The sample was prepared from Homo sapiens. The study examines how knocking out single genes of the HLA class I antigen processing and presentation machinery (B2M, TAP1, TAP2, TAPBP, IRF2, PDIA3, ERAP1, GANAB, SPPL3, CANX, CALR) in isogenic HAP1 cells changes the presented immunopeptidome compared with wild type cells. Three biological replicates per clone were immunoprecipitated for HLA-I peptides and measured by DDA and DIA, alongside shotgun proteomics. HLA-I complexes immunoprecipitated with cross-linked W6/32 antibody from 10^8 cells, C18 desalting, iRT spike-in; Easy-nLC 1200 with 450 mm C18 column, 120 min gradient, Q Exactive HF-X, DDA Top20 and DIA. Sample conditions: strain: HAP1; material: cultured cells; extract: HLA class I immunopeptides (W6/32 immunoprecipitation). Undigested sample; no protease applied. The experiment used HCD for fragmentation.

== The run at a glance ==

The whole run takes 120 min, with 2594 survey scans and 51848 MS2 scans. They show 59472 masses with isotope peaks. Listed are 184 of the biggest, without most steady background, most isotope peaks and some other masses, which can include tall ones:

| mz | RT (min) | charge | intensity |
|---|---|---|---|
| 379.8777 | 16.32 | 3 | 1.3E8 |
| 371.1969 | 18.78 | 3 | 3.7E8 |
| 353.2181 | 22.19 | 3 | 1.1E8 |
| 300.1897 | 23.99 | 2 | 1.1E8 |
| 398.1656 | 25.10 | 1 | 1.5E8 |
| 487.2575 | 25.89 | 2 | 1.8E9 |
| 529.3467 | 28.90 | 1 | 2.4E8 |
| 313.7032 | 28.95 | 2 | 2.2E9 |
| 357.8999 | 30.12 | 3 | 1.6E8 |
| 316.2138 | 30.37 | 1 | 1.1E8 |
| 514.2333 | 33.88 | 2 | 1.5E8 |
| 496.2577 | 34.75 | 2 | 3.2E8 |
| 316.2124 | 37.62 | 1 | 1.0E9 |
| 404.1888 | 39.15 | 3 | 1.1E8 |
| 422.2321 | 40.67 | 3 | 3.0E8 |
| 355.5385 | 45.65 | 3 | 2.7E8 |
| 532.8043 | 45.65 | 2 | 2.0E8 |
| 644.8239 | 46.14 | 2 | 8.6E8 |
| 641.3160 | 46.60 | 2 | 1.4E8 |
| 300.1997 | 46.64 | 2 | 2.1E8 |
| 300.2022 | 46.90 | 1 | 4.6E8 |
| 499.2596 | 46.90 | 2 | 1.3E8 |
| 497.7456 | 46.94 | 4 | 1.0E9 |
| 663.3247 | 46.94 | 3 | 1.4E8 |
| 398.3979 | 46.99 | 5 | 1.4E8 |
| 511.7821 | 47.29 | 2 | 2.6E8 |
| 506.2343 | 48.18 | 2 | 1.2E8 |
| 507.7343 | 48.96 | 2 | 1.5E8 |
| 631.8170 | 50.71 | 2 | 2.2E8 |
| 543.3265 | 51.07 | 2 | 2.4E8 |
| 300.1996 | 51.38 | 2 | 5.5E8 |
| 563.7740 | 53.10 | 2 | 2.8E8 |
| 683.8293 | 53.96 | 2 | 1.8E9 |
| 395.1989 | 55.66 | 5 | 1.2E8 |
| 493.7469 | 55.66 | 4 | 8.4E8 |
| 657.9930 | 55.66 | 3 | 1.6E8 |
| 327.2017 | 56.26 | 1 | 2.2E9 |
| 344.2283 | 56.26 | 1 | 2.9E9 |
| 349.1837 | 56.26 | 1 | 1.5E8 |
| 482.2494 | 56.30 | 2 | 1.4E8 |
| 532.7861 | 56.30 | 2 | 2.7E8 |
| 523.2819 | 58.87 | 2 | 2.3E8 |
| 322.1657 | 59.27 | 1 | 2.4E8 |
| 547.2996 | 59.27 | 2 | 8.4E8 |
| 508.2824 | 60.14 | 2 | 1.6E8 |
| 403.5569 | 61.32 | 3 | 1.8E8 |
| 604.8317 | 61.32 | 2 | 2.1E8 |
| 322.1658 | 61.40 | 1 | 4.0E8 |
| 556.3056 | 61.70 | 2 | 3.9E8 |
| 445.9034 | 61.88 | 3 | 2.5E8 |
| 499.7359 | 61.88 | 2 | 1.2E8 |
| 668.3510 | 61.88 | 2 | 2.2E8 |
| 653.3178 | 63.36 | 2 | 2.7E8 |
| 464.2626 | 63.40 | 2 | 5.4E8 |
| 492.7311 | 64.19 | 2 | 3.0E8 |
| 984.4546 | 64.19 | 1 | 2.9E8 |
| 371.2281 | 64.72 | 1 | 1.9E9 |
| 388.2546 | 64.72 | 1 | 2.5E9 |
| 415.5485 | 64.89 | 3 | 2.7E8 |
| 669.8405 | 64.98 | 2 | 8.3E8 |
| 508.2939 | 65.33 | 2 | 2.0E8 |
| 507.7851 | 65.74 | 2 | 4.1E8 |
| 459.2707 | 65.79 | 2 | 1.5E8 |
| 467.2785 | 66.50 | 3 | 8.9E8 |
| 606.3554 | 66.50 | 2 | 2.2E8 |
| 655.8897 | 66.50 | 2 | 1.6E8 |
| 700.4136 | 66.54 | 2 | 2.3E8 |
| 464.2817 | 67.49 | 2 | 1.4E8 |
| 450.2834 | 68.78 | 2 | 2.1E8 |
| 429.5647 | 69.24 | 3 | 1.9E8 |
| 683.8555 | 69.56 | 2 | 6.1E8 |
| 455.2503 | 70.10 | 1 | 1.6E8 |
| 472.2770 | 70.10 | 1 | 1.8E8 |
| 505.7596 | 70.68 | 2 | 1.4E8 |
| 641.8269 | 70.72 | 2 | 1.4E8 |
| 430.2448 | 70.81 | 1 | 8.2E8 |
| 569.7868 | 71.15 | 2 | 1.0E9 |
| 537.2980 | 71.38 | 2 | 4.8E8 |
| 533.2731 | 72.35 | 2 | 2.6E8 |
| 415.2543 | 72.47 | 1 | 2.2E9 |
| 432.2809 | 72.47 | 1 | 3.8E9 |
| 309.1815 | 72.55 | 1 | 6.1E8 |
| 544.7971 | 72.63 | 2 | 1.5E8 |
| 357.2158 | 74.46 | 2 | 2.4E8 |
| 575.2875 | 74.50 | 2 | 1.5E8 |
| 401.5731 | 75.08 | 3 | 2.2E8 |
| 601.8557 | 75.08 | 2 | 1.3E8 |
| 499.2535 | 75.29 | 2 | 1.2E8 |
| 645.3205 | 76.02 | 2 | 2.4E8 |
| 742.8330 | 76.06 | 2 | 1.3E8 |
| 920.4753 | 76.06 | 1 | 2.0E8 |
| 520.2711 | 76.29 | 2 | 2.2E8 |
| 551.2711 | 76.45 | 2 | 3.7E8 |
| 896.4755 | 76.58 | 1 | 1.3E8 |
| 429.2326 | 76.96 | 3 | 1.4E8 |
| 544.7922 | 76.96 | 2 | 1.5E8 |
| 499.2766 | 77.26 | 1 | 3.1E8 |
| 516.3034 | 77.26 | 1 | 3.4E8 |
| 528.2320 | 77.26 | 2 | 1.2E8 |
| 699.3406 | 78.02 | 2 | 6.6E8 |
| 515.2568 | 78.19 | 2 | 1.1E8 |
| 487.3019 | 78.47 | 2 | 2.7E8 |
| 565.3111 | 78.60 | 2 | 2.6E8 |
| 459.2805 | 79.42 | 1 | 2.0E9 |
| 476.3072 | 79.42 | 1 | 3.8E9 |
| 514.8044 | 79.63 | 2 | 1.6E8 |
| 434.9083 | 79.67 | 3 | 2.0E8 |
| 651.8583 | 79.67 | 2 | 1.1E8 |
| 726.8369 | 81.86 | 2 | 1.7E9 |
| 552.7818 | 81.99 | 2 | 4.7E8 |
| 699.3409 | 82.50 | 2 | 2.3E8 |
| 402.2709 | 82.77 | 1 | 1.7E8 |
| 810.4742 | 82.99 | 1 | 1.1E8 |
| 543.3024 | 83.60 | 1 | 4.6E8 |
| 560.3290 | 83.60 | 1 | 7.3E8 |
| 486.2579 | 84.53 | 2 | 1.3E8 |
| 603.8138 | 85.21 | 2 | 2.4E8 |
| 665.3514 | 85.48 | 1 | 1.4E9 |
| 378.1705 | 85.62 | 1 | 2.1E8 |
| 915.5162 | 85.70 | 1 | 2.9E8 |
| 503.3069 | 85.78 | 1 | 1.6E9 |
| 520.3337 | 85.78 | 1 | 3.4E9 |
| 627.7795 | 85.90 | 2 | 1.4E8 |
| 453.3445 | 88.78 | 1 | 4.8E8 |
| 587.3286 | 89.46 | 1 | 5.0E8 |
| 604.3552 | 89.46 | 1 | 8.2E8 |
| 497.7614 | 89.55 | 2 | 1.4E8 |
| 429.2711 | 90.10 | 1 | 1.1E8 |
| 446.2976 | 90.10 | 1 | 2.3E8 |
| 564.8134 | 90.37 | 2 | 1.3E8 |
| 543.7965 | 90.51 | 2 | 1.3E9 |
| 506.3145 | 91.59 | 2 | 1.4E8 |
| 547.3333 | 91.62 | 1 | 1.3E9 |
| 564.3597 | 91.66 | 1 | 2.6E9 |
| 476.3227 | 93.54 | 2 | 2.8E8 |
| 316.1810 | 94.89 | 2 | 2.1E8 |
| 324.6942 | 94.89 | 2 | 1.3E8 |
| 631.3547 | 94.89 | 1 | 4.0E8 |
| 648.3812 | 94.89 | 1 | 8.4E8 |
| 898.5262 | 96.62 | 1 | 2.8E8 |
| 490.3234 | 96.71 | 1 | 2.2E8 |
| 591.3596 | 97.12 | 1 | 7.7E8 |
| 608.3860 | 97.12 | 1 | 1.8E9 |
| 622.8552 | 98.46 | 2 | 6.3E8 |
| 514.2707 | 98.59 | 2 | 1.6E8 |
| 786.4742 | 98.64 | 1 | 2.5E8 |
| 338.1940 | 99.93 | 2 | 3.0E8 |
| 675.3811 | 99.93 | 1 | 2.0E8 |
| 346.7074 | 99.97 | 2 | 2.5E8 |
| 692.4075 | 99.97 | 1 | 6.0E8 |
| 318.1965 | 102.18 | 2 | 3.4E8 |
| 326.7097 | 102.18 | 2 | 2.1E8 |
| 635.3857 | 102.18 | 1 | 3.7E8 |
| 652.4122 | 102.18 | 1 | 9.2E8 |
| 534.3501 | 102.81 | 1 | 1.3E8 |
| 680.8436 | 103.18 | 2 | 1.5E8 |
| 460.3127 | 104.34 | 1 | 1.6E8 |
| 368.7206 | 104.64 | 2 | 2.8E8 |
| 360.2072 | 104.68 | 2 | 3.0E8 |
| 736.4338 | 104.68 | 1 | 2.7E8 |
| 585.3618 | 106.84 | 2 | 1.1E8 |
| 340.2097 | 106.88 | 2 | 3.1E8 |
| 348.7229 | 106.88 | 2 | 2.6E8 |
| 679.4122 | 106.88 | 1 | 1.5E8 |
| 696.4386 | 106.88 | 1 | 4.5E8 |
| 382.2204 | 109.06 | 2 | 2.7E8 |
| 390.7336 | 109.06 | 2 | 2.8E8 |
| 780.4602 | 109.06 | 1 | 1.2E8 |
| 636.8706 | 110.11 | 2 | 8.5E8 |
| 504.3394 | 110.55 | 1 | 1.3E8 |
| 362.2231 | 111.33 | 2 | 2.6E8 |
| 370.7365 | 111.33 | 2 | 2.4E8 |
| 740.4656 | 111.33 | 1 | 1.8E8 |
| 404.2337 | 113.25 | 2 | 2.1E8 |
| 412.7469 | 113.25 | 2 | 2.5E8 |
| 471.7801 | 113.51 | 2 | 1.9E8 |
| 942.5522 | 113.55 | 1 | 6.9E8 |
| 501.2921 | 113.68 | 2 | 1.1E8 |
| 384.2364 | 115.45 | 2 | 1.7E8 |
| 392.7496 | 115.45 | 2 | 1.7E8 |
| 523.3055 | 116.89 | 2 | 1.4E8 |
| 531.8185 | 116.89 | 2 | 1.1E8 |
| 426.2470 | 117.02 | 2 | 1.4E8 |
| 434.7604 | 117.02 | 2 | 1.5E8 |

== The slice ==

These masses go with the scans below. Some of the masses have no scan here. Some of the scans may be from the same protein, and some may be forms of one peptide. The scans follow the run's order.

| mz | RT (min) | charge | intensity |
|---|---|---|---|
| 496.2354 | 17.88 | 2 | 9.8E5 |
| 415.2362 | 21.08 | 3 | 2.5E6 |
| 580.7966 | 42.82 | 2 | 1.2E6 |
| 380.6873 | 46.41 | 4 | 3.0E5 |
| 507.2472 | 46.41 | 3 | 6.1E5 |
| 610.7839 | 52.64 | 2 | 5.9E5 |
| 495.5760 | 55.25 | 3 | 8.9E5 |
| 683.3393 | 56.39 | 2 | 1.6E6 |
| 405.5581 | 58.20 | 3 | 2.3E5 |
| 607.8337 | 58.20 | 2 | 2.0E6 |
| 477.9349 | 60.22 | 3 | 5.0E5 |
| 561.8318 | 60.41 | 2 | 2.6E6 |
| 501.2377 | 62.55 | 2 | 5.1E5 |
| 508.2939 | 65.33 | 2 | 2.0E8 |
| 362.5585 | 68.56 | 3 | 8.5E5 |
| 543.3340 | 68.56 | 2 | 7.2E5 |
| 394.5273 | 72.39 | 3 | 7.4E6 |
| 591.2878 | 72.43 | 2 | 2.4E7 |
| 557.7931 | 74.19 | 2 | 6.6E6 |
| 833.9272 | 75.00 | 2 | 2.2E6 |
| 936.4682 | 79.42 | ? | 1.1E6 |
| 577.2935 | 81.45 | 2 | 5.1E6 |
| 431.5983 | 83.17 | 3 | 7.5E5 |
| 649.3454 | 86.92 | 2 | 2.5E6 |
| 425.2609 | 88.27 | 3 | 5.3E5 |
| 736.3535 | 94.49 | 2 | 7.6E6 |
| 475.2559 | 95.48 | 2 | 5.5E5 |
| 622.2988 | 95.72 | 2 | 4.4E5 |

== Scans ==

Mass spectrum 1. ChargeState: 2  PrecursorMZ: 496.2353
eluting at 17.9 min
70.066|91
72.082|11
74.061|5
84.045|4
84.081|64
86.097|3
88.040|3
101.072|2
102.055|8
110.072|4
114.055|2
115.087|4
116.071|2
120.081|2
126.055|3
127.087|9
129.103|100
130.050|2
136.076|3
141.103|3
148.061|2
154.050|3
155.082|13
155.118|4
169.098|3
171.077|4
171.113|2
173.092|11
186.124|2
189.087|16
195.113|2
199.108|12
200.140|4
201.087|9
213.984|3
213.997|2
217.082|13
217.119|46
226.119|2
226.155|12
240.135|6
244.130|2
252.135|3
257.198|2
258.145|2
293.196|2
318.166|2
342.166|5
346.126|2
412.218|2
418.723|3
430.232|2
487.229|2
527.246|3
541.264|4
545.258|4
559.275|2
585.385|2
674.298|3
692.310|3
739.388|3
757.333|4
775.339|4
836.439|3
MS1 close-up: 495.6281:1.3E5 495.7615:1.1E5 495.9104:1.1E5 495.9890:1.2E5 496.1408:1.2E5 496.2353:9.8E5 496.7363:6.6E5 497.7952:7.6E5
Fragment assignments: y2 +PT 217.119; y3 +T 318.166; b2 +SE 217.082; b3 +E 346.126; b5 +KA 545.258; b6 +E 674.298; y1-H2O 102.055; y2-H2O 199.108; b5-H2O 527.246; b7-H2O 757.333; a2 189.087; precursor-H2O²⁺ 487.229; internal KAET 430.232; Imm-P 70.066; Imm-T 74.061; Imm-E-H2O 84.045; Imm-K-NH3 84.081
Sequence: SEEKAETPT
Confidence: near certain, 98%
Protein: Eukaryotic translation initiation factor 5B (EIF5B, O60841)

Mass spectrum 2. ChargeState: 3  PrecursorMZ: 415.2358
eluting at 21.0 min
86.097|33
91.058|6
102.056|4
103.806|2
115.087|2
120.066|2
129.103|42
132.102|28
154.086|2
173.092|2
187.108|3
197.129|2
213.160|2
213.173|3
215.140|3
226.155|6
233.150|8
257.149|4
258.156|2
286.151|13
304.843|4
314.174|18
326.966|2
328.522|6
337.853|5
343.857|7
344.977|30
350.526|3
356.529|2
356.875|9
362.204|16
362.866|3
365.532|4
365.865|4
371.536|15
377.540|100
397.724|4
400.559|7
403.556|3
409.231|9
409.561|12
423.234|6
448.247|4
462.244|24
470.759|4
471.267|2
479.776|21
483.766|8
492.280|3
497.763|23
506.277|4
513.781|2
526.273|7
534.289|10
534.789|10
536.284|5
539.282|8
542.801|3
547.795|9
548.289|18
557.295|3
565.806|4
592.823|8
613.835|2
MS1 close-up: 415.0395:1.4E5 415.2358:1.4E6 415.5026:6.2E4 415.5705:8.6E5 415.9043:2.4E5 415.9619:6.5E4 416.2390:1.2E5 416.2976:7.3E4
Fragment assignments: y1 +L 132.102; y2 +T 233.150; y9²⁺ 479.776; b2 +RE 286.151; b4²⁺ +AR 257.149; b8²⁺ 470.759; b9²⁺ +A 506.277; y2-H2O 215.140; y9-NH3²⁺ 471.267; b6-NH3²⁺ 362.204; b7-NH3²⁺ 397.724; b8-NH3²⁺ 462.244; b9-NH3²⁺ 497.763; b10-H2O²⁺ 547.795; b10-NH3²⁺ 548.289; a2 258.156; precursor-H2O³⁺ 409.231; precursor-NH3³⁺ 409.561; Imm-L/I 86.097; Imm-E 102.056
Sequence: REARARAEATL
Confidence: near certain, 99%
Protein: Eukaryotic translation initiation factor 5B (EIF5B, O60841)

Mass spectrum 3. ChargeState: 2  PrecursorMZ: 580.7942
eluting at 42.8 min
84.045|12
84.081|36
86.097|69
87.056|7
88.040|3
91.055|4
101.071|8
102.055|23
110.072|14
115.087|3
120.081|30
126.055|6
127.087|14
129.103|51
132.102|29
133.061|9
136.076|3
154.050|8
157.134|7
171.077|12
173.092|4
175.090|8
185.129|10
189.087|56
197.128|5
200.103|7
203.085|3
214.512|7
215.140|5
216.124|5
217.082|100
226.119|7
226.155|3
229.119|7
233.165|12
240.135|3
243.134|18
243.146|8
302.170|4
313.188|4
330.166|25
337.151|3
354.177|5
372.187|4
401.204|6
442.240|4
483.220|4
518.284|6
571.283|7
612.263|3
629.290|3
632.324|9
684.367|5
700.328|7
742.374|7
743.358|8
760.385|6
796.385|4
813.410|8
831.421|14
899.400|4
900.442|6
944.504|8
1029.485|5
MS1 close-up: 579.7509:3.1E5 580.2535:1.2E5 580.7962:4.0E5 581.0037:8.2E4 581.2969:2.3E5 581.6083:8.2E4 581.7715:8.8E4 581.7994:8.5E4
Fragment assignments: y1 +L 132.102; y4 +KEE 518.284; y5 +N 632.324; y6 +Q 760.385; y7 +A 831.421; y8 +L 944.504; b2 +SE 217.082; b3 +L 330.166; b4 +A 401.204; b8 900.442; b9 +E 1029.485; y2-H2O 243.134; y6-H2O 742.374; y6-NH3 743.358; y7-H2O 813.410; a2 189.087; a3 302.170; internal LA-CO 157.134; internal LA 185.129; internal AQ 200.103; internal NK 243.146; internal LAQ 313.188; internal NKE-H2O 354.177; internal NKE 372.187; internal AQNK 442.240; Imm-E-H2O 84.045; Imm-K-NH3 84.081; Imm-L/I 86.097; Imm-N 87.056; Imm-Q 101.071; Imm-E 102.055
Sequence: SELAQNKEEL
Confidence: near certain, 99%
Protein: Coiled-coil domain-containing protein 86 (CCDC86, Q9H6F5)

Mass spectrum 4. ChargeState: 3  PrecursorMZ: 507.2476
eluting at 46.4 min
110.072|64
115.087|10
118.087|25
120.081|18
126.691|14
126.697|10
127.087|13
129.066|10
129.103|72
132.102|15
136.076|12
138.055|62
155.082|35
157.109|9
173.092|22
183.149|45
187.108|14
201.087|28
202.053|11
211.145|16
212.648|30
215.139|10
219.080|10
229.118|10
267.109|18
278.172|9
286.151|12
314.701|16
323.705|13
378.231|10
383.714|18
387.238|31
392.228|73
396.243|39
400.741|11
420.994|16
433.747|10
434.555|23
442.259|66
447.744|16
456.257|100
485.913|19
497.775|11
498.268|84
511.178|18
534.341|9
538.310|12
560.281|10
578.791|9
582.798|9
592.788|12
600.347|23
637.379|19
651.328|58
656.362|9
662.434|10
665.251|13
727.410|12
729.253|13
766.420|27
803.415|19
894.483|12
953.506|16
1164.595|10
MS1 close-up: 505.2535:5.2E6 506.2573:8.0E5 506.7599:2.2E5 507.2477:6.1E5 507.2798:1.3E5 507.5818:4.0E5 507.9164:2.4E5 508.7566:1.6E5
Fragment assignments: y1 +V 118.087; y4 +RFL 534.341; y5 +K 662.434; y6²⁺ +E 396.243; y9 +EED 1164.595; y9²⁺ 582.798; y10²⁺ +H 651.328; y10³⁺ 434.555; b2 +AM[Oxidation] 219.080; b6 729.253; y6-H2O²⁺ 387.238; b2-CH4SO 155.082; b6-CH4SO 665.251; precursor-CH4SO³⁺ 485.913; internal HEED 511.178; Imm-H 110.072; Imm-F 120.081
Sequence: AM[Oxidation]HEEDEKRFLV
Confidence: near certain, 99%
Protein: Exportin-1 (XPO1, O14980)

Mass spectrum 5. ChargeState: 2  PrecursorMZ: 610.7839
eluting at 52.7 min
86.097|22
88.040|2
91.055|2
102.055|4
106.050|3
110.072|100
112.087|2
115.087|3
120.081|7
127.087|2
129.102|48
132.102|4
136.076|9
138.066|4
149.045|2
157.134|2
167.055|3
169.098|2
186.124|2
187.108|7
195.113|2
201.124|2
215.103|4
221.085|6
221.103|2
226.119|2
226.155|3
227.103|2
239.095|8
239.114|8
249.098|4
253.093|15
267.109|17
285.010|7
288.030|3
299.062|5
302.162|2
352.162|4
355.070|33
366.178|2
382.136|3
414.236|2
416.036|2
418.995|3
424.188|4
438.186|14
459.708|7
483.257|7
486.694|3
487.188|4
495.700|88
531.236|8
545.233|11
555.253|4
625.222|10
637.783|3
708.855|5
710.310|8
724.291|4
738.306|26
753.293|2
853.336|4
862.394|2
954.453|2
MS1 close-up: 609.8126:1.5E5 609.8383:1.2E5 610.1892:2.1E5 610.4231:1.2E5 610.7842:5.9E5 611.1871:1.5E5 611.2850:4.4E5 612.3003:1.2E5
Fragment assignments: y1 +L 132.102; y4 +HDV 483.257; y8 954.453; b2 +HE 267.109; b3 +D 382.136; b5 +EN 625.222; b6 +I 738.306; b7²⁺ +H 438.186; b8²⁺ +D 495.700; b9²⁺ +V 545.233; b2-H2O 249.098; b8-H2O²⁺ 486.694; b8-NH3²⁺ 487.188; a2 239.114; a6 710.310; internal DV-CO 187.108; internal DV 215.103; internal HD 253.093; internal HDV 352.162; internal IHD 366.178; Imm-L/I 86.097; Imm-D 88.040; Imm-E 102.055; Imm-H 110.072
Sequence: HEDENIHDVL
Confidence: near certain, 99%
Protein: Neurobeachin (NBEA, Q8NFP9)

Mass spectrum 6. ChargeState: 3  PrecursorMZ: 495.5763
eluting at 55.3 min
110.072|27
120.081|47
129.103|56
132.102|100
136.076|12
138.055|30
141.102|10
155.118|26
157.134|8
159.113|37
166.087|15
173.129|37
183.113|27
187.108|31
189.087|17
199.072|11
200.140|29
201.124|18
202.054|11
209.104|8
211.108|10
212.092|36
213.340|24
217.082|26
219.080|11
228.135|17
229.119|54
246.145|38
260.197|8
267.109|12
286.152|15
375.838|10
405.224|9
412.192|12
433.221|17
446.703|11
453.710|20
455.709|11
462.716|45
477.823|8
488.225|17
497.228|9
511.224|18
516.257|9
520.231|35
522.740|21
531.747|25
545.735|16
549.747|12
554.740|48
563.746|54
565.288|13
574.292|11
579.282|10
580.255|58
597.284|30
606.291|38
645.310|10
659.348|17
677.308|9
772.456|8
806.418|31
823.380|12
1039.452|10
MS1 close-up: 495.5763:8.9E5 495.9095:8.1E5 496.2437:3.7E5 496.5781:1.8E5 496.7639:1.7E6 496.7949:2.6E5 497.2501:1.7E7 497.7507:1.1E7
Fragment assignments: y1 +L 132.102; y2 +N 246.145; b2 +RE 286.152; b3 +F 433.221; b4 +M[Oxidation] 580.255; b6 +KD 823.380; b6²⁺ 412.192; b7²⁺ +T 462.716; b8 +D 1039.452; b8²⁺ 520.231; b9²⁺ +S 563.746; b11²⁺ +IN 677.308; y2-H2O 228.135; y2-NH3 229.119; y6-NH3 645.310; b4-CH4SO 516.257; b7-H2O²⁺ 453.710; b8-H2O²⁺ 511.224; b9-H2O²⁺ 554.740; a3 405.224; internal SI-CO 173.129; internal SI-H2O 183.113; internal DT-CO 189.087; internal DT-H2O 199.072; internal SI 201.124; internal DT 217.082; Imm-F 120.081
Sequence: REFM[Oxidation]KDTDSINL
Confidence: near certain, 99%
Protein: Exportin-1 (XPO1, O14980)

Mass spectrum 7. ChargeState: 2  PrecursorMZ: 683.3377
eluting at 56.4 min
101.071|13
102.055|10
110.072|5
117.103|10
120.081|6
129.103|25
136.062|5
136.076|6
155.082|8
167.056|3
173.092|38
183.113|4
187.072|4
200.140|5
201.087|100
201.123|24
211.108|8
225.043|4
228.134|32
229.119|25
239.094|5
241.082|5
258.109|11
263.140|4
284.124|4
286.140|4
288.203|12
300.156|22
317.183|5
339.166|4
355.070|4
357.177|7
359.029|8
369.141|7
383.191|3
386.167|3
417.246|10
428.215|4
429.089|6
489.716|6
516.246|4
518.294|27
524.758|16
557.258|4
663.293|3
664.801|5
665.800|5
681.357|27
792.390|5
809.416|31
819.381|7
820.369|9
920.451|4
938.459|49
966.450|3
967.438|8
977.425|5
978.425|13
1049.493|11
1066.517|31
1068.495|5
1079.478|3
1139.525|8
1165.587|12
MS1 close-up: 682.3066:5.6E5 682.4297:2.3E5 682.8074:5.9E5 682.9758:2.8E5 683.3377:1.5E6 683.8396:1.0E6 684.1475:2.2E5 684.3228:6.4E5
Fragment assignments: y2 +RL 288.203; y3 +E 417.246; y4 +T 518.294; y5 +Y 681.357; y6 +Q 809.416; y7 +E 938.459; y8 +Q 1066.517; y9 +V 1165.587; b2 +AE 201.087; b3 +V 300.156; b4 +Q 428.215; b5 +E 557.258; y6-NH3 792.390; y7-H2O 920.451; y8-NH3 1049.493; y8-H2O²⁺ 524.758; a2 173.092; internal VQ-CO 200.140; internal EV-CO 201.123; internal EV-H2O 211.108; internal VQ 228.134; internal EV 229.119; internal QE 258.109; internal EVQ-H2O 339.166; internal EVQ 357.177; internal QEQ 386.167; Imm-Q 101.071; Imm-E 102.055; Imm-Y 136.076
Sequence: AEVQEQYTERL
Confidence: near certain, 99%
Protein: Inverted formin-2 (INF2, Q27J81)

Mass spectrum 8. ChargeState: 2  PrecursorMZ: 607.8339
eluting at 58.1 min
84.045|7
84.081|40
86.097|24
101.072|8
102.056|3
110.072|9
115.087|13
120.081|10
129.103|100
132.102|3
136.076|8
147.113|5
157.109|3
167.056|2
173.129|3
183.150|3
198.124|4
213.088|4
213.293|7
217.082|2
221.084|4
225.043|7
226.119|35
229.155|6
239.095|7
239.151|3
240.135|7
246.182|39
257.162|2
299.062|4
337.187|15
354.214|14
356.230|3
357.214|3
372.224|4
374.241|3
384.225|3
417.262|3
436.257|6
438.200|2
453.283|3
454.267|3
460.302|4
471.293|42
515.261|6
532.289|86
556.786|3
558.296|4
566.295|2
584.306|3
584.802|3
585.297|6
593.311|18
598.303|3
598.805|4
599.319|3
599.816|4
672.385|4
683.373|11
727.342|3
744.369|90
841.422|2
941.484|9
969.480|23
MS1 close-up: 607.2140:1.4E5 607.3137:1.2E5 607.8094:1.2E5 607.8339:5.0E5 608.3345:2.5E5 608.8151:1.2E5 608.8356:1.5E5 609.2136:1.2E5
Fragment assignments: y2 +KV 246.182; y3 +Q 374.241; y4 +P 471.293; y6 +PD 683.373; b3 +RLF 417.262; b4 +D 532.289; b6 +PD 744.369; b7 +P 841.422; b8 +Q 969.480; y2-NH3 229.155; y3-H2O 356.230; y3-NH3 357.214; y4-H2O 453.283; y4-NH3 454.267; b4-NH3 515.261; b6-NH3 727.342; a8 941.484; precursor-NH3²⁺ 599.319; internal PQ-CO 198.124; internal DP 213.088; internal PQ 226.119; internal QK 257.162; internal PQK 354.214; internal PDPQ 438.200; internal PDPQK 566.295; Imm-Q-NH3 84.045; Imm-K-NH3 84.081; Imm-L/I 86.097; Imm-Q 101.072; Imm-F 120.081; precursor-NH3²⁺ iso1 599.816
Sequence: RLFDPDPQKV
Confidence: near certain, 99%
Protein: Armadillo repeat-containing protein 8 (ARMC8, Q8IUR7)

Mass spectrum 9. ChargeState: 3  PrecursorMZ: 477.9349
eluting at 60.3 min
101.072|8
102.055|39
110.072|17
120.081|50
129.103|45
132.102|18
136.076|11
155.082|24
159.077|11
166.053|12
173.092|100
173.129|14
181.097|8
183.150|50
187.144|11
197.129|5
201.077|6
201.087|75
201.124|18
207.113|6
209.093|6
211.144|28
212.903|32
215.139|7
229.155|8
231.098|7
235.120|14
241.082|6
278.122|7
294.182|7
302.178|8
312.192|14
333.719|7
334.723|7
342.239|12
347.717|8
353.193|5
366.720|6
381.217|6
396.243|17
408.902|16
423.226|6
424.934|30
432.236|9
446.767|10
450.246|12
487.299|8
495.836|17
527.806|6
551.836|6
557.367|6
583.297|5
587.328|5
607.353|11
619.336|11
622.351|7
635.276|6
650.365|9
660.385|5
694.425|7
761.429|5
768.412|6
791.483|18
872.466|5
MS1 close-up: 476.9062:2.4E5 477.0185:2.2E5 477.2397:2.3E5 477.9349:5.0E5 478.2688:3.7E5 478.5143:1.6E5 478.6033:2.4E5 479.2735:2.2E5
Fragment assignments: y1 +L 132.102; y3 +PI 342.239; y5 +SK 557.367; y6 +H 694.425; y6²⁺ 347.717; y7 +P 791.483; y7²⁺ 396.243; y8²⁺ +T 446.767; y10²⁺ +PI 551.836; b2 +AE 201.087; y11-H2O²⁺ 607.353; a2 173.092; internal PIT-H2O 294.182; internal PIT 312.192; internal HSK 353.193; internal PHSK 450.246; internal PHSKPI 660.385; Imm-E 102.055; Imm-H 110.072
Sequence: AEEPITPHSKPIL
Confidence: near certain, 98%
Protein: Cyclin-G-associated kinase (GAK, O14976)

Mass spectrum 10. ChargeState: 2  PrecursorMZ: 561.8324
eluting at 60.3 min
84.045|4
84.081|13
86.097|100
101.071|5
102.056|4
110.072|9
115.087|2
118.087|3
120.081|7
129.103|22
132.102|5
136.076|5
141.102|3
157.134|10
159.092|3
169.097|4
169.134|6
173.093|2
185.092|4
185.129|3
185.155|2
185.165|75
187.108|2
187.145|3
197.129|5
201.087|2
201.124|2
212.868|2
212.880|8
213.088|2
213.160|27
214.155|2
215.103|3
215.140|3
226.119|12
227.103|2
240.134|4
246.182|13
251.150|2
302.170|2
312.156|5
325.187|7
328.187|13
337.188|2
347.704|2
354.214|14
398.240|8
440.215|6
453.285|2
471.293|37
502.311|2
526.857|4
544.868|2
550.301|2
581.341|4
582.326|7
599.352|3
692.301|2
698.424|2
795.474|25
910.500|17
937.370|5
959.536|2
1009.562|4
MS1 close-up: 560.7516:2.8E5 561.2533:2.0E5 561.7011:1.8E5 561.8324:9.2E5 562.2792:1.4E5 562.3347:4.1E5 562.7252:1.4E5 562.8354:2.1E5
Fragment assignments: y1 +V 118.087; y2 +K 246.182; y4 +PQ 471.293; y5 +Q 599.352; y6 +V 698.424; y7 +P 795.474; y7²⁺ 398.240; y8 +D 910.500; y9 +V 1009.562; b2 +IV 213.160; b3 +D 328.187; y4-H2O 453.285; y5-NH3 582.326; a2 185.165; internal PV-CO 169.134; internal DP-CO 185.092; internal VD-CO 187.108; internal PV 197.129; internal DP 213.088; internal VD 215.103; internal QP 226.119; internal VDP 312.156; internal PVQ 325.187; internal PQK 354.214; internal DPVQ 440.215; internal PVQPQ 550.301; Imm-Q-NH3 84.045; Imm-K-NH3 84.081; Imm-L/I 86.097; Imm-Q 101.071
Sequence: IVDPVQPQKV
Confidence: near certain, 99%
Protein: Hydroxyacylglutathione hydrolase, mitochondrial (HAGH, Q16775)

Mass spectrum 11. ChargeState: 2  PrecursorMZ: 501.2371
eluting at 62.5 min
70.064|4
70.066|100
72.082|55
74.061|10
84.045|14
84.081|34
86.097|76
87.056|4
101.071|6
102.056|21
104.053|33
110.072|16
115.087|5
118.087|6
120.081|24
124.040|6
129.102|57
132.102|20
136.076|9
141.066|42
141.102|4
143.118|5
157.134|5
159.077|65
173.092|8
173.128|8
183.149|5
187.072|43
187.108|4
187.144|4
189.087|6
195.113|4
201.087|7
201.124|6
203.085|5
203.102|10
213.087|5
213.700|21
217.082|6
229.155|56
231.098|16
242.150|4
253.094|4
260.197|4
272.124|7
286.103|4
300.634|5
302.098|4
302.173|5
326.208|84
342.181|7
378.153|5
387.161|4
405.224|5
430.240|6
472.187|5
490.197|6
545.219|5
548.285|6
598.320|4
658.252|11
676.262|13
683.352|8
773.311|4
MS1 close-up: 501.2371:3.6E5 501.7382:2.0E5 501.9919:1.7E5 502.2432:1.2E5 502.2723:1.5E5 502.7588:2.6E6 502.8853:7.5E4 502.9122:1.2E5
Fragment assignments: y1 +L 132.102; y2 +P 229.155; y3 +P 326.208; b2 +GE 187.072; b3 +D 302.098; b5 +DK 545.219; b6 +M 676.262; b7 +P 773.311; b7²⁺ 387.161; b6-H2O 658.252; b7-H2O²⁺ 378.153; a2 159.077; internal PP 195.113; internal DDKM 490.197; Imm-P 70.066; Imm-E-H2O 84.045; Imm-K-NH3 84.081; Imm-L/I 86.097; Imm-E 102.056; Imm-M 104.053
Sequence: GEDDKMPPL
Confidence: near certain, 99%
Protein: Centrosome-associated protein 350 (CEP350, Q5VT06)

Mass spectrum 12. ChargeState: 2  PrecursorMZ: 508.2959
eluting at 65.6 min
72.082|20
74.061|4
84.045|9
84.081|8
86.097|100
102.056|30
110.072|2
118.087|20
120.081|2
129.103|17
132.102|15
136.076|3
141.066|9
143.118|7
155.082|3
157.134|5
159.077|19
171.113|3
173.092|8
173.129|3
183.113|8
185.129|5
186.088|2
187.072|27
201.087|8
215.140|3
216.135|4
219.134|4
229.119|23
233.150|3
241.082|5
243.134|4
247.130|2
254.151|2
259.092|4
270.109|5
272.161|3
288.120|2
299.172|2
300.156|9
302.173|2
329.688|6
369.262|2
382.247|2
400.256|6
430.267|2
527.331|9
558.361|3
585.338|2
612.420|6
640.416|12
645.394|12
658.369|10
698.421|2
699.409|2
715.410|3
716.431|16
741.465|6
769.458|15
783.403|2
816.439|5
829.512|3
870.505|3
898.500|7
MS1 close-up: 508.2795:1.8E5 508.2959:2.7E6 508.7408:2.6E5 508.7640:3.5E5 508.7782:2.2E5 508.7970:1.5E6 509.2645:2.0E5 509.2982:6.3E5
Fragment assignments: y1 +L 132.102; y4 +IGQ 430.267; y5 +K 558.361; y6 +S 645.394; y7 +A 716.431; y8 +I 829.512; b2 +GE 187.072; b3 +I 300.156; b7 699.409; y2-NH3 243.134; y3-H2O 299.172; y7-H2O 698.421; a2 159.077; a3 272.161; internal IASK 400.256; Imm-E-H2O 84.045; Imm-K-NH3 84.081; Imm-L/I 86.097; Imm-E 102.056
Sequence: GEIASKIGQL
Confidence: near certain, 99%
Protein: Protein SCAI (SCAI, Q8N9R8)

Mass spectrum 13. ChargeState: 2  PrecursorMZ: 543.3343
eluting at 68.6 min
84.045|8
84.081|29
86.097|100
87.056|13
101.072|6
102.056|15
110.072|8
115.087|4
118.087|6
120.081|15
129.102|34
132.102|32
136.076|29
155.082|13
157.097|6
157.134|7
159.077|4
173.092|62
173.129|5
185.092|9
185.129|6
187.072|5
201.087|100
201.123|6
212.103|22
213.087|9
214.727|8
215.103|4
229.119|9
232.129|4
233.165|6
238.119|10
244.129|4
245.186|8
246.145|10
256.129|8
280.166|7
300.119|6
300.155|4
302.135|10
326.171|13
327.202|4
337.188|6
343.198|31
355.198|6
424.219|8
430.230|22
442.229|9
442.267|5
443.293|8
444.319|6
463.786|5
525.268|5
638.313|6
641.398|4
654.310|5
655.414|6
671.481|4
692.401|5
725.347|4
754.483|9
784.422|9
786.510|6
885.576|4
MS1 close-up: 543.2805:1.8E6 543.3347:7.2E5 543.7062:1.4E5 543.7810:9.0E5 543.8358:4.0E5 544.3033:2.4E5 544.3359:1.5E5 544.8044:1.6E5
Fragment assignments: y1 +L 132.102; y2 +L 245.186; y4 +KA 444.319; y6 +KV 671.481; y7 +D 786.510; y8 +V 885.576; y8²⁺ 443.293; b2 +AE 201.087; b3 +V 300.155; b5-H2O 525.268; a2 173.092; internal AL-CO 157.134; internal AL 185.129; internal EV-CO 201.123; internal VD 215.103; internal EV 229.119; internal DK 244.129; internal VDK 343.198; internal VDKV 442.267; Imm-E-H2O 84.045; Imm-K-NH3 84.081; Imm-L/I 86.097; Imm-E 102.056
Sequence: AEVDKVKALL
Confidence: near certain, 99%
Protein: ATP-dependent RNA helicase DHX30 (DHX30, Q7L2E3)

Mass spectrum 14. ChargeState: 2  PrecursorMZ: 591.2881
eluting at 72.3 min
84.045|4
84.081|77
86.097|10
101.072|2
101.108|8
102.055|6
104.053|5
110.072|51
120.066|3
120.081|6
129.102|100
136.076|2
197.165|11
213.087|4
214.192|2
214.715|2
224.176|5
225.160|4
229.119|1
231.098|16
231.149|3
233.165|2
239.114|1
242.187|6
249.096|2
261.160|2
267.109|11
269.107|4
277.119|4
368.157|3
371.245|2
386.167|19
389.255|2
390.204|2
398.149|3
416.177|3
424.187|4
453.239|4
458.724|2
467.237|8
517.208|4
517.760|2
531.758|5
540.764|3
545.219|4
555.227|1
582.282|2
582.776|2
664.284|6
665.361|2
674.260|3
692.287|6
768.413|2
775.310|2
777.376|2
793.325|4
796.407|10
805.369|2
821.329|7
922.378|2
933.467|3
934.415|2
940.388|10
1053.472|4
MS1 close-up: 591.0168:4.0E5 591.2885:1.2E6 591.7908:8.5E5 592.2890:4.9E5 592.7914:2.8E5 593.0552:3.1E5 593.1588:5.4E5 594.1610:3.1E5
Fragment assignments: y1 +T 120.066; y3 +HE 386.167; y4 +M 517.208; y6 +EF 793.325; y7 +F 940.388; y8 +L 1053.472; b2 +KL 242.187; b3 +F 389.255; b5 +EF 665.361; b6 +M 796.407; b7 +H 933.467; b7²⁺ 467.237; b8²⁺ +E 531.758; y1-H2O 102.055; y2-H2O 231.098; y3-H2O 368.157; y6-H2O 775.310; y7-H2O 922.378; b2-H2O 224.176; b2-NH3 225.160; b3-H2O 371.245; b7-NH3²⁺ 458.724; a1 101.108; a2 214.192; a6 768.413; precursor-H2O²⁺ 582.282; precursor-NH3²⁺ 582.776; internal LF-CO 233.165; internal HE-CO 239.114; internal HE-H2O 249.096; internal LF 261.160; internal HE 267.109; internal MH 269.107; internal FE 277.119; internal LFE 390.204; internal MHE 398.149; internal FMH 416.177; internal FEF 424.187; internal EFMH 545.219; internal FEFM 555.227; Imm-E-H2O 84.045; Imm-K-NH3 84.081; Imm-L/I 86.097; Imm-M 104.053; Imm-H 110.072; Imm-F 120.081
Sequence: KLFEFMHET
Confidence: near certain, 99%
Protein: Exportin-1 (XPO1, O14980)

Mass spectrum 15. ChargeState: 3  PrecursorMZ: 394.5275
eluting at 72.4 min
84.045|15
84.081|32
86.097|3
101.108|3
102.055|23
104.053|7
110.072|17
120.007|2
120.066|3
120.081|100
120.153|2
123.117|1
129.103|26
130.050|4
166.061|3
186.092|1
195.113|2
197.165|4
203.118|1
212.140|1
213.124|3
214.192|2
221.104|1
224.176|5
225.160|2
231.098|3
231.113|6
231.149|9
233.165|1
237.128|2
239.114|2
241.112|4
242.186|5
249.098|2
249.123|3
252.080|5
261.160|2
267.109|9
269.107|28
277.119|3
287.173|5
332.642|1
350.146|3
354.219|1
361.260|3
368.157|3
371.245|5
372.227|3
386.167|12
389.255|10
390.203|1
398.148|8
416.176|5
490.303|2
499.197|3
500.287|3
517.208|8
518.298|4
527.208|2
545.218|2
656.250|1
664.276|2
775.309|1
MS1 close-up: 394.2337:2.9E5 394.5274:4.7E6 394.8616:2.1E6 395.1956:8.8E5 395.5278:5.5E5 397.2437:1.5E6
Same neutral mass as scan 14, at another charge and at about the same time. The peaks in common include that scan's b2, b3, y1, y3 and y4.
Fragment assignments: y1 +T 120.066; y3 +HE 386.167; y4 +M 517.208; y5 +F 664.276; y5²⁺ 332.642; b2 +KL 242.186; b3 +F 389.255; b4 +E 518.298; y1-H2O 102.055; y2-H2O 231.098; y3-H2O 368.157; y4-H2O 499.197; y6-H2O 775.309; b2-H2O 224.176; b2-NH3 225.160; b3-H2O 371.245; b3-NH3 372.227; b4-H2O 500.287; a1 101.108; a2 214.192; a3 361.260; a4 490.303; internal LF-CO 233.165; internal HE-CO 239.114; internal MH-CO 241.112; internal HE-H2O 249.098; internal FE-CO 249.123; internal LF 261.160; internal HE 267.109; internal MH 269.107; internal FE 277.119; internal LFE 390.203; internal MHE 398.148; internal FMH 416.176; internal EFMH 545.218; Imm-E-H2O 84.045; Imm-K-NH3 84.081; Imm-L/I 86.097; Imm-M 104.053; Imm-H 110.072; Imm-F 120.081
Sequence: KLFEFMHET
Confidence: near certain, 99%
Protein: Exportin-1 (XPO1, O14980)

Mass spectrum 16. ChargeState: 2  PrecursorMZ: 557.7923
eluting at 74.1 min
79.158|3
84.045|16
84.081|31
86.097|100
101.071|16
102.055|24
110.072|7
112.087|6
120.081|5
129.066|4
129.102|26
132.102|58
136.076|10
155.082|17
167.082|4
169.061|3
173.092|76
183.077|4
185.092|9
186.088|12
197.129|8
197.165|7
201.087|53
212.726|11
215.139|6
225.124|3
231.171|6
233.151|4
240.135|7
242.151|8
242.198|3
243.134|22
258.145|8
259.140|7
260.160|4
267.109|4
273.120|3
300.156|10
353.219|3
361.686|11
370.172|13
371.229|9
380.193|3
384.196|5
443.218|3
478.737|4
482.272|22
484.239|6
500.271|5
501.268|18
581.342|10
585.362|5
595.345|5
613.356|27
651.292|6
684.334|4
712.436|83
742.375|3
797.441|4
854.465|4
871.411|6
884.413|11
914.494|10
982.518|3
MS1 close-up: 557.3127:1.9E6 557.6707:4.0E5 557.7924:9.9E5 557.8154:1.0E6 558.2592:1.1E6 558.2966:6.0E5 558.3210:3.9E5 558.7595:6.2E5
Fragment assignments: y1 +L 132.102; y2 +V 231.171; y6 712.436; y8 +SD 914.494; b2 +AE 201.087; b8 884.413; b2-H2O 183.077; a2 173.092; internal DPRL 482.272; internal PRLDV 581.342; Imm-E-H2O 84.045; Imm-L/I 86.097; Imm-E 102.055; Imm-R-NH3 112.087
Sequence: AESDPRLDVL
Confidence: very likely, 85%
Protein: Centrosome-associated protein 350 (CEP350, Q5VT06)
Probable co-eluting peptide: KEIELPSGQL (2+, m/z 557.31): b2 258.145; y2 260.160; b3 371.229; b4 500.271; y5 501.268; b5 613.356; b7 797.441; b8 854.465; b9 982.518

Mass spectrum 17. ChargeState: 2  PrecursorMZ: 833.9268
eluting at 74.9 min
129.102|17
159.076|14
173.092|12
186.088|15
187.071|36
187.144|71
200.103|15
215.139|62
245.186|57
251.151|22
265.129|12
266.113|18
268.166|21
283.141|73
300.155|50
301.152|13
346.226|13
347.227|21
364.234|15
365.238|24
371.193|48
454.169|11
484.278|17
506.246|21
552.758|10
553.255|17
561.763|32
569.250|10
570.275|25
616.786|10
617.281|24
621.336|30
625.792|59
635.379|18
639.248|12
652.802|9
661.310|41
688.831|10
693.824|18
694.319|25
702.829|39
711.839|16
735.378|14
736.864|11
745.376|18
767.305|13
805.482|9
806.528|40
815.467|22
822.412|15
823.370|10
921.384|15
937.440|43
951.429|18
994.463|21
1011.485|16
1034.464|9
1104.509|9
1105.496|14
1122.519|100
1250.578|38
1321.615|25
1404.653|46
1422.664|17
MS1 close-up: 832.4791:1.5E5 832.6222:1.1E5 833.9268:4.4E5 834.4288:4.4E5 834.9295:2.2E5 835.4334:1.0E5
Fragment assignments: y2 +IL 245.186; b2 +GE 187.071; b3 +I 300.155; b4 +A 371.193; b5 +I 484.278; b6 +H 621.336; b7 +N 735.378; b8 +S 822.412; b9 +D 937.440; b10 +G 994.463; b11 +Q 1122.519; b11²⁺ 561.763; b12 +Q 1250.578; b12²⁺ 625.792; b13 +A 1321.615; b13²⁺ 661.310; b14 +T 1422.664; b14²⁺ 711.839; b11-H2O 1104.509; b11-NH3 1105.496; b11-H2O²⁺ 552.758; b11-NH3²⁺ 553.255; b12-H2O²⁺ 616.786; b12-NH3²⁺ 617.281; b13-NH3²⁺ 652.802; b14-H2O 1404.653; b14-H2O²⁺ 702.829; a2 159.076; internal AT 173.092; internal GQ 186.088; internal TI-CO 187.144; internal QA 200.103; internal TI 215.139; internal IH 251.151; internal QAT-H2O 283.141; internal QAT 301.152; internal HNSD 454.169
Sequence: GEIAIHNSDGQQATIL
Confidence: near certain, 99%
Protein: E3 ubiquitin-protein ligase HECTD1 (HECTD1, Q9ULT8)

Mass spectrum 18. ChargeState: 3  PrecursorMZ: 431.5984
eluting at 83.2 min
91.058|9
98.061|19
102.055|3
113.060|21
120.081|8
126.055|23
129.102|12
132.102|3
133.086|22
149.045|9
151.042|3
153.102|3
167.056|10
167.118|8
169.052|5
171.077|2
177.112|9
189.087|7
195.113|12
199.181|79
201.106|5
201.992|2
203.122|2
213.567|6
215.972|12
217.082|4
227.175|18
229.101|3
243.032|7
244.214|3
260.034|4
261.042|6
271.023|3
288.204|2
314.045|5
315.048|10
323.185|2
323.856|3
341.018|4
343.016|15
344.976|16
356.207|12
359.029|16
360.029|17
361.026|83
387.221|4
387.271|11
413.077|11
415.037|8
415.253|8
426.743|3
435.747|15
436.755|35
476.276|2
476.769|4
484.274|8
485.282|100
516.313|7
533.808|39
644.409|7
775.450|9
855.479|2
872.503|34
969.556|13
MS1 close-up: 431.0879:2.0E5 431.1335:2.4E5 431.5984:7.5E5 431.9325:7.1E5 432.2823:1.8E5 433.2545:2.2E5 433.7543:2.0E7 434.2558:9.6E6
Fragment assignments: y3 +LRV 387.271; y4 +E 516.313; y5 +K 644.409; y6 +M 775.450; y7 +P 872.503; y7²⁺ 436.755; y8 +P 969.556; y8²⁺ 485.282; y8³⁺ 323.856; y9²⁺ +P 533.808; y9³⁺ 356.207; b2 +LL 227.175; y7-NH3 855.479; y8-H2O²⁺ 476.276; y8-NH3²⁺ 476.769; a2 199.181; internal PP-CO 167.118; internal PP 195.113; internal PM-CO 201.106; internal PM 229.101; Imm-E 102.055
Sequence: LLPPPMKELRV
Confidence: near certain, 99%
Protein: Eukaryotic translation initiation factor 5B (EIF5B, O60841)

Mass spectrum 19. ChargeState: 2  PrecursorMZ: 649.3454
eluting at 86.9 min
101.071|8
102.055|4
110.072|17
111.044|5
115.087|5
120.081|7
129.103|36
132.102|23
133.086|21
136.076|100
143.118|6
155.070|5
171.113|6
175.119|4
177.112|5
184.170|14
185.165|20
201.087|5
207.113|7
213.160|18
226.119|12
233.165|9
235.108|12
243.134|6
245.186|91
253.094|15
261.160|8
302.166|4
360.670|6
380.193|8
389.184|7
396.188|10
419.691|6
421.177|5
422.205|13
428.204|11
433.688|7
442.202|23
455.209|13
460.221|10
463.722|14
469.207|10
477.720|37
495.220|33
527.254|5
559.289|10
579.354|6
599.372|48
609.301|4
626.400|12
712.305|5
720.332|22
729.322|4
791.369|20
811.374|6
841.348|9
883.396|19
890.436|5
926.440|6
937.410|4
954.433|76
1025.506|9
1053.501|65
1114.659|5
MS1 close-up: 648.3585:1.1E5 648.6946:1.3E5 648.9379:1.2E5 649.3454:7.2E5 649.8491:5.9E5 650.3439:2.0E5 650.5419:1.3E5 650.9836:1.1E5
Fragment assignments: y1 +L 132.102; y2 +I 245.186; b2 +LE 243.134; b3 +H 380.193; b4 +D 495.220; b6 +PQ 720.332; b6²⁺ 360.670; b7 +Y 883.396; b7²⁺ 442.202; b8 +A 954.433; b8²⁺ 477.720; b9 +V 1053.501; b9²⁺ 527.254; b7-NH3²⁺ 433.688; b8-NH3 937.410; b8-NH3²⁺ 469.207; a8 926.440; a9 1025.506; internal AV-CO 143.118; internal AV 171.113; internal VI-CO 185.165; internal YA-CO 207.113; internal VI 213.160; internal PQ 226.119; internal YA 235.108; internal HD 253.094; internal PQY 389.184; internal PQYA 460.221; internal PQYAV 559.289; Imm-Q 101.071; Imm-E 102.055; Imm-H 110.072; Imm-Y 136.076
Sequence: LEHDPQYAVIL
Confidence: near certain, 99%
Protein: Eukaryotic translation initiation factor 5B (EIF5B, O60841)

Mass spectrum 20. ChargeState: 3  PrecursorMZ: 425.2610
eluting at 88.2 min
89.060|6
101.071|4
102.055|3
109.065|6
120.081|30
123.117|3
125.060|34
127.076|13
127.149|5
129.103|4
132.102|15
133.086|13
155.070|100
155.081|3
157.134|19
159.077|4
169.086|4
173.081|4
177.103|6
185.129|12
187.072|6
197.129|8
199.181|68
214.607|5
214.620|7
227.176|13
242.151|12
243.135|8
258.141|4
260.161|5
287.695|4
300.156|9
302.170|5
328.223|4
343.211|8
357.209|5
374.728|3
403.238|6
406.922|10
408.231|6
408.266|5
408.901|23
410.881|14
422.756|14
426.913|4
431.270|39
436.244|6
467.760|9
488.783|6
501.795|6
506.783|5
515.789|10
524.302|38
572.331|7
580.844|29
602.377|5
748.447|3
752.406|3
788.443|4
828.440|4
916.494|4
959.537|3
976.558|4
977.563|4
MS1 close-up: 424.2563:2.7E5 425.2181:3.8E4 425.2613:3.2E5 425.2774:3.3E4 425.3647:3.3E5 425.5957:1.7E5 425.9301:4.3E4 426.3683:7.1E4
Fragment assignments: y1 +L 132.102; y2 +Q 260.161; y6 748.447; y6²⁺ 374.728; y7²⁺ +I 431.270; y8 +D 976.558; y8²⁺ 488.783; y9²⁺ +A 524.302; y10²⁺ +L 580.844; b2 +LL 227.176; y2-H2O 242.151; y2-NH3 243.135; y7-NH3²⁺ 422.756; y8-NH3 959.537; y9-NH3²⁺ 515.789; y10-NH3²⁺ 572.331; a2 199.181; internal LA-CO 157.134; internal AD-CO 159.077; internal LA 185.129; internal AD 187.072; internal LAD 300.156; Imm-Q 101.071; Imm-F 120.081; y8 iso1 977.563
Sequence: LLADIRKGFQL
Confidence: near certain, 99%
Protein: Inverted formin-2 (INF2, Q27J81)

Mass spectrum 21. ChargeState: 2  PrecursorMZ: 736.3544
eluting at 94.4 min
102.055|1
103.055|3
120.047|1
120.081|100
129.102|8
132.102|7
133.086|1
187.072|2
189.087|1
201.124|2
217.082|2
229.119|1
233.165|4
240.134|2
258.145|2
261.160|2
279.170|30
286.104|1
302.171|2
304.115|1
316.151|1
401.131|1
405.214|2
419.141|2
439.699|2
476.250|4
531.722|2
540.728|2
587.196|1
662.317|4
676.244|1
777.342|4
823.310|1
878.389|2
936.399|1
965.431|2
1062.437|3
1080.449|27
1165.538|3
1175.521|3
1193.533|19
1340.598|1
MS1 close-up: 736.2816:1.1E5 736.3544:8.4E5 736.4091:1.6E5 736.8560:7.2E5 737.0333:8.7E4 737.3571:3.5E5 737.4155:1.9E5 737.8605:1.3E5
Fragment assignments: y1 +L 132.102; y2 +F 279.170; b2 +KE 258.145; b3 +F 405.214; b4 +A 476.250; b6 +GE 662.317; b7 +D 777.342; b8 +T 878.389; b8²⁺ 439.699; b9 +S 965.431; b10 +D 1080.449; b10²⁺ 540.728; b11 +L 1193.533; b12 +F 1340.598; y2-H2O 261.160; b2-H2O 240.134; b10-H2O 1062.437; b10-H2O²⁺ 531.722; b11-H2O 1175.521; a11 1165.538; internal GE 187.072; internal TS 189.087; internal DL-CO 201.124; internal DT 217.082; internal DL 229.119; internal DTS-H2O 286.104; internal DTS 304.115; internal SDL 316.151; internal DTSD 419.141; Imm-E 102.055; Imm-F 120.081
Sequence: KEFAGEDTSDLFL
Confidence: near certain, 99%
Protein: Exportin-1 (XPO1, O14980)

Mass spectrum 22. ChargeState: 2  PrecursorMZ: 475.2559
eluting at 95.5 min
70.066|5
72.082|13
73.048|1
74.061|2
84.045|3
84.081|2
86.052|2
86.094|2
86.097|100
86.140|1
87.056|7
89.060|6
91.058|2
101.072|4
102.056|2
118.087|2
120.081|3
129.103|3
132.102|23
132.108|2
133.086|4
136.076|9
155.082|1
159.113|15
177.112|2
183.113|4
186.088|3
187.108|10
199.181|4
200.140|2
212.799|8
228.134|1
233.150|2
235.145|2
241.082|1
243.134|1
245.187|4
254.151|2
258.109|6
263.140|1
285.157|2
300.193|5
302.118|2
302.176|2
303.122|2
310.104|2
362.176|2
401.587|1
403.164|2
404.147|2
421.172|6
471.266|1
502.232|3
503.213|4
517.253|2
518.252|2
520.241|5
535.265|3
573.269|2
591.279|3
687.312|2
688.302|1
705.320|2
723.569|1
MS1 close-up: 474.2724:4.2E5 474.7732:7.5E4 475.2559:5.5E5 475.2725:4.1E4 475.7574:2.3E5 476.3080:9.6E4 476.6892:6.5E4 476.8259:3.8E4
Fragment assignments: y1 +L 132.102; y2 +L 245.187; b2 +QE 258.109; b3 +Y 421.172; b4 +V 520.241; b5 +A 591.279; b6 +N 705.320; b2-NH3 241.082; b3-H2O 403.164; b3-NH3 404.147; b4-H2O 502.232; b4-NH3 503.213; b5-H2O 573.269; b6-H2O 687.312; a1 101.072; internal AN 186.088; internal NL-CO 200.140; internal NL 228.134; internal YV-CO 235.145; internal YV 263.140; internal VAN 285.157; Imm-V 72.082; Imm-E-H2O 84.045; Imm-L/I 86.097; Imm-N 87.056; Imm-E 102.056; Imm-Y 136.076
Sequence: QEYVANLL
Confidence: near certain, 99%
Protein: Exportin-1 (XPO1, O14980)

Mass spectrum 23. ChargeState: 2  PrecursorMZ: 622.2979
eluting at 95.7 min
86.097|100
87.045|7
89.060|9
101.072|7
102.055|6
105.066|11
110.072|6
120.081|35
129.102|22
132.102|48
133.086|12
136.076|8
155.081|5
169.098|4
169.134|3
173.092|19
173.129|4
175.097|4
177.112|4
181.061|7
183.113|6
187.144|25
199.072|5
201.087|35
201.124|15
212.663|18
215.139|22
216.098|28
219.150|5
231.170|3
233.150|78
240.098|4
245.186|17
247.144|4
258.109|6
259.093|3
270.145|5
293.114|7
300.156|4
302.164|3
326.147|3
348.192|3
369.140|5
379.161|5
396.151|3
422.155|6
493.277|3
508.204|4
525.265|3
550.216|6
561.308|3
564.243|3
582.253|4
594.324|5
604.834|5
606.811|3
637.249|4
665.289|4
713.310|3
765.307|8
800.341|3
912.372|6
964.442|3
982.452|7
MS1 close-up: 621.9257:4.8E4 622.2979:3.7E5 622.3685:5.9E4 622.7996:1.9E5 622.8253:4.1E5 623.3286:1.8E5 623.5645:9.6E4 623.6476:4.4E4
Fragment assignments: y1 +L 132.102; y2 +T 233.150; b2 +SQ 216.098; b3 +Y 379.161; b4 +E 508.204; b5 +E 637.249; b6 +Q 765.307; b7 +F 912.372; y2-H2O 215.139; b2-NH3 199.072; internal VT-CO 173.129; internal VT-H2O 183.113; internal VT 201.124; internal FV-CO 219.150; internal EQ-H2O 240.098; internal FV 247.144; internal EQ 258.109; internal EE 259.093; internal YE 293.114; internal FVT 348.192; internal YEE 422.155; internal QYEE 550.216; Imm-L/I 86.097; Imm-Q 101.072; Imm-E 102.055; Imm-F 120.081; Imm-Y 136.076
Sequence: SQYEEQFVTL
Confidence: near certain, 99%
Protein: Exportin-1 (XPO1, O14980)

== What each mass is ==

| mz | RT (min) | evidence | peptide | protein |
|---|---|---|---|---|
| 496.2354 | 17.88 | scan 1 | SEEKAETPT | EIF5B |
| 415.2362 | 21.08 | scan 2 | REARARAEATL | EIF5B |
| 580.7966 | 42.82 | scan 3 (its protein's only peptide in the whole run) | SELAQNKEEL | CCDC86 (rests on one peptide) |
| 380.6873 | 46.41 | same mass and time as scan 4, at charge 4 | AM[Oxidation]HEEDEKRFLV | XPO1 |
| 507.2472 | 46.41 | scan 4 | AM[Oxidation]HEEDEKRFLV | XPO1 |
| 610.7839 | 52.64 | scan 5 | HEDENIHDVL | NBEA |
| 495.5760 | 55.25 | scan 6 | REFM[Oxidation]KDTDSINL | XPO1 |
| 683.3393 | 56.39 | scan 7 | AEVQEQYTERL | INF2 |
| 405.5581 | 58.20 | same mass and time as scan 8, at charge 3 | RLFDPDPQKV | ARMC8 |
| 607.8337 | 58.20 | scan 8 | RLFDPDPQKV | ARMC8 |
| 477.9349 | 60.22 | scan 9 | AEEPITPHSKPIL | GAK |
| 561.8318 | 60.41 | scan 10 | IVDPVQPQKV | HAGH |
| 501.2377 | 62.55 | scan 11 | GEDDKMPPL | CEP350 |
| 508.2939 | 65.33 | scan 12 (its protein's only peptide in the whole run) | GEIASKIGQL | SCAI (rests on one peptide) |
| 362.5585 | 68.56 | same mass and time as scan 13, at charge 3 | AEVDKVKALL | DHX30 |
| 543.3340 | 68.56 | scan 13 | AEVDKVKALL | DHX30 |
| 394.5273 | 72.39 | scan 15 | KLFEFMHET | XPO1 |
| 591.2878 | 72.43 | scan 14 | KLFEFMHET | XPO1 |
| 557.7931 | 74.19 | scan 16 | AESDPRLDVL | CEP350 |
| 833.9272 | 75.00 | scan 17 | GEIAIHNSDGQQATIL | HECTD1 |
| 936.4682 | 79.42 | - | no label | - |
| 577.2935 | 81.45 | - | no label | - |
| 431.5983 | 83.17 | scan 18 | LLPPPMKELRV | EIF5B |
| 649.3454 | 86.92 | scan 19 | LEHDPQYAVIL | EIF5B |
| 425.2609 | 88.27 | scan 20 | LLADIRKGFQL | INF2 |
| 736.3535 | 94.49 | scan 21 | KEFAGEDTSDLFL | XPO1 |
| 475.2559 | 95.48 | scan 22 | QEYVANLL | XPO1 |
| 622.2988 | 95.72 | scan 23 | SQYEEQFVTL | XPO1 |

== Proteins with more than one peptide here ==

- Scans 1, 2, 18 and 19: 4 peptides of Eukaryotic translation initiation factor 5B (EIF5B, O60841). These scans cover residues 295-303, 413-423, 905-915 and 1025-1035 of its 1220 residues.
- Scans 4, 6, 14, 15, 21, 22 and 23: 6 peptides of Exportin-1 (XPO1, O14980). These scans cover residues 277-286, 442-453, 507-518, 568-576, 975-982 and 1023-1035 of its 1071 residues.
- Scans 7 and 20: 2 peptides of Inverted formin-2 (INF2, Q27J81). These scans cover residues 859-869 and 976-986 of its 1249 residues.
- Scans 11 and 16: 2 peptides of Centrosome-associated protein 350 (CEP350, Q5VT06). These scans cover residues 471-480 and 1731-1739 of its 3117 residues.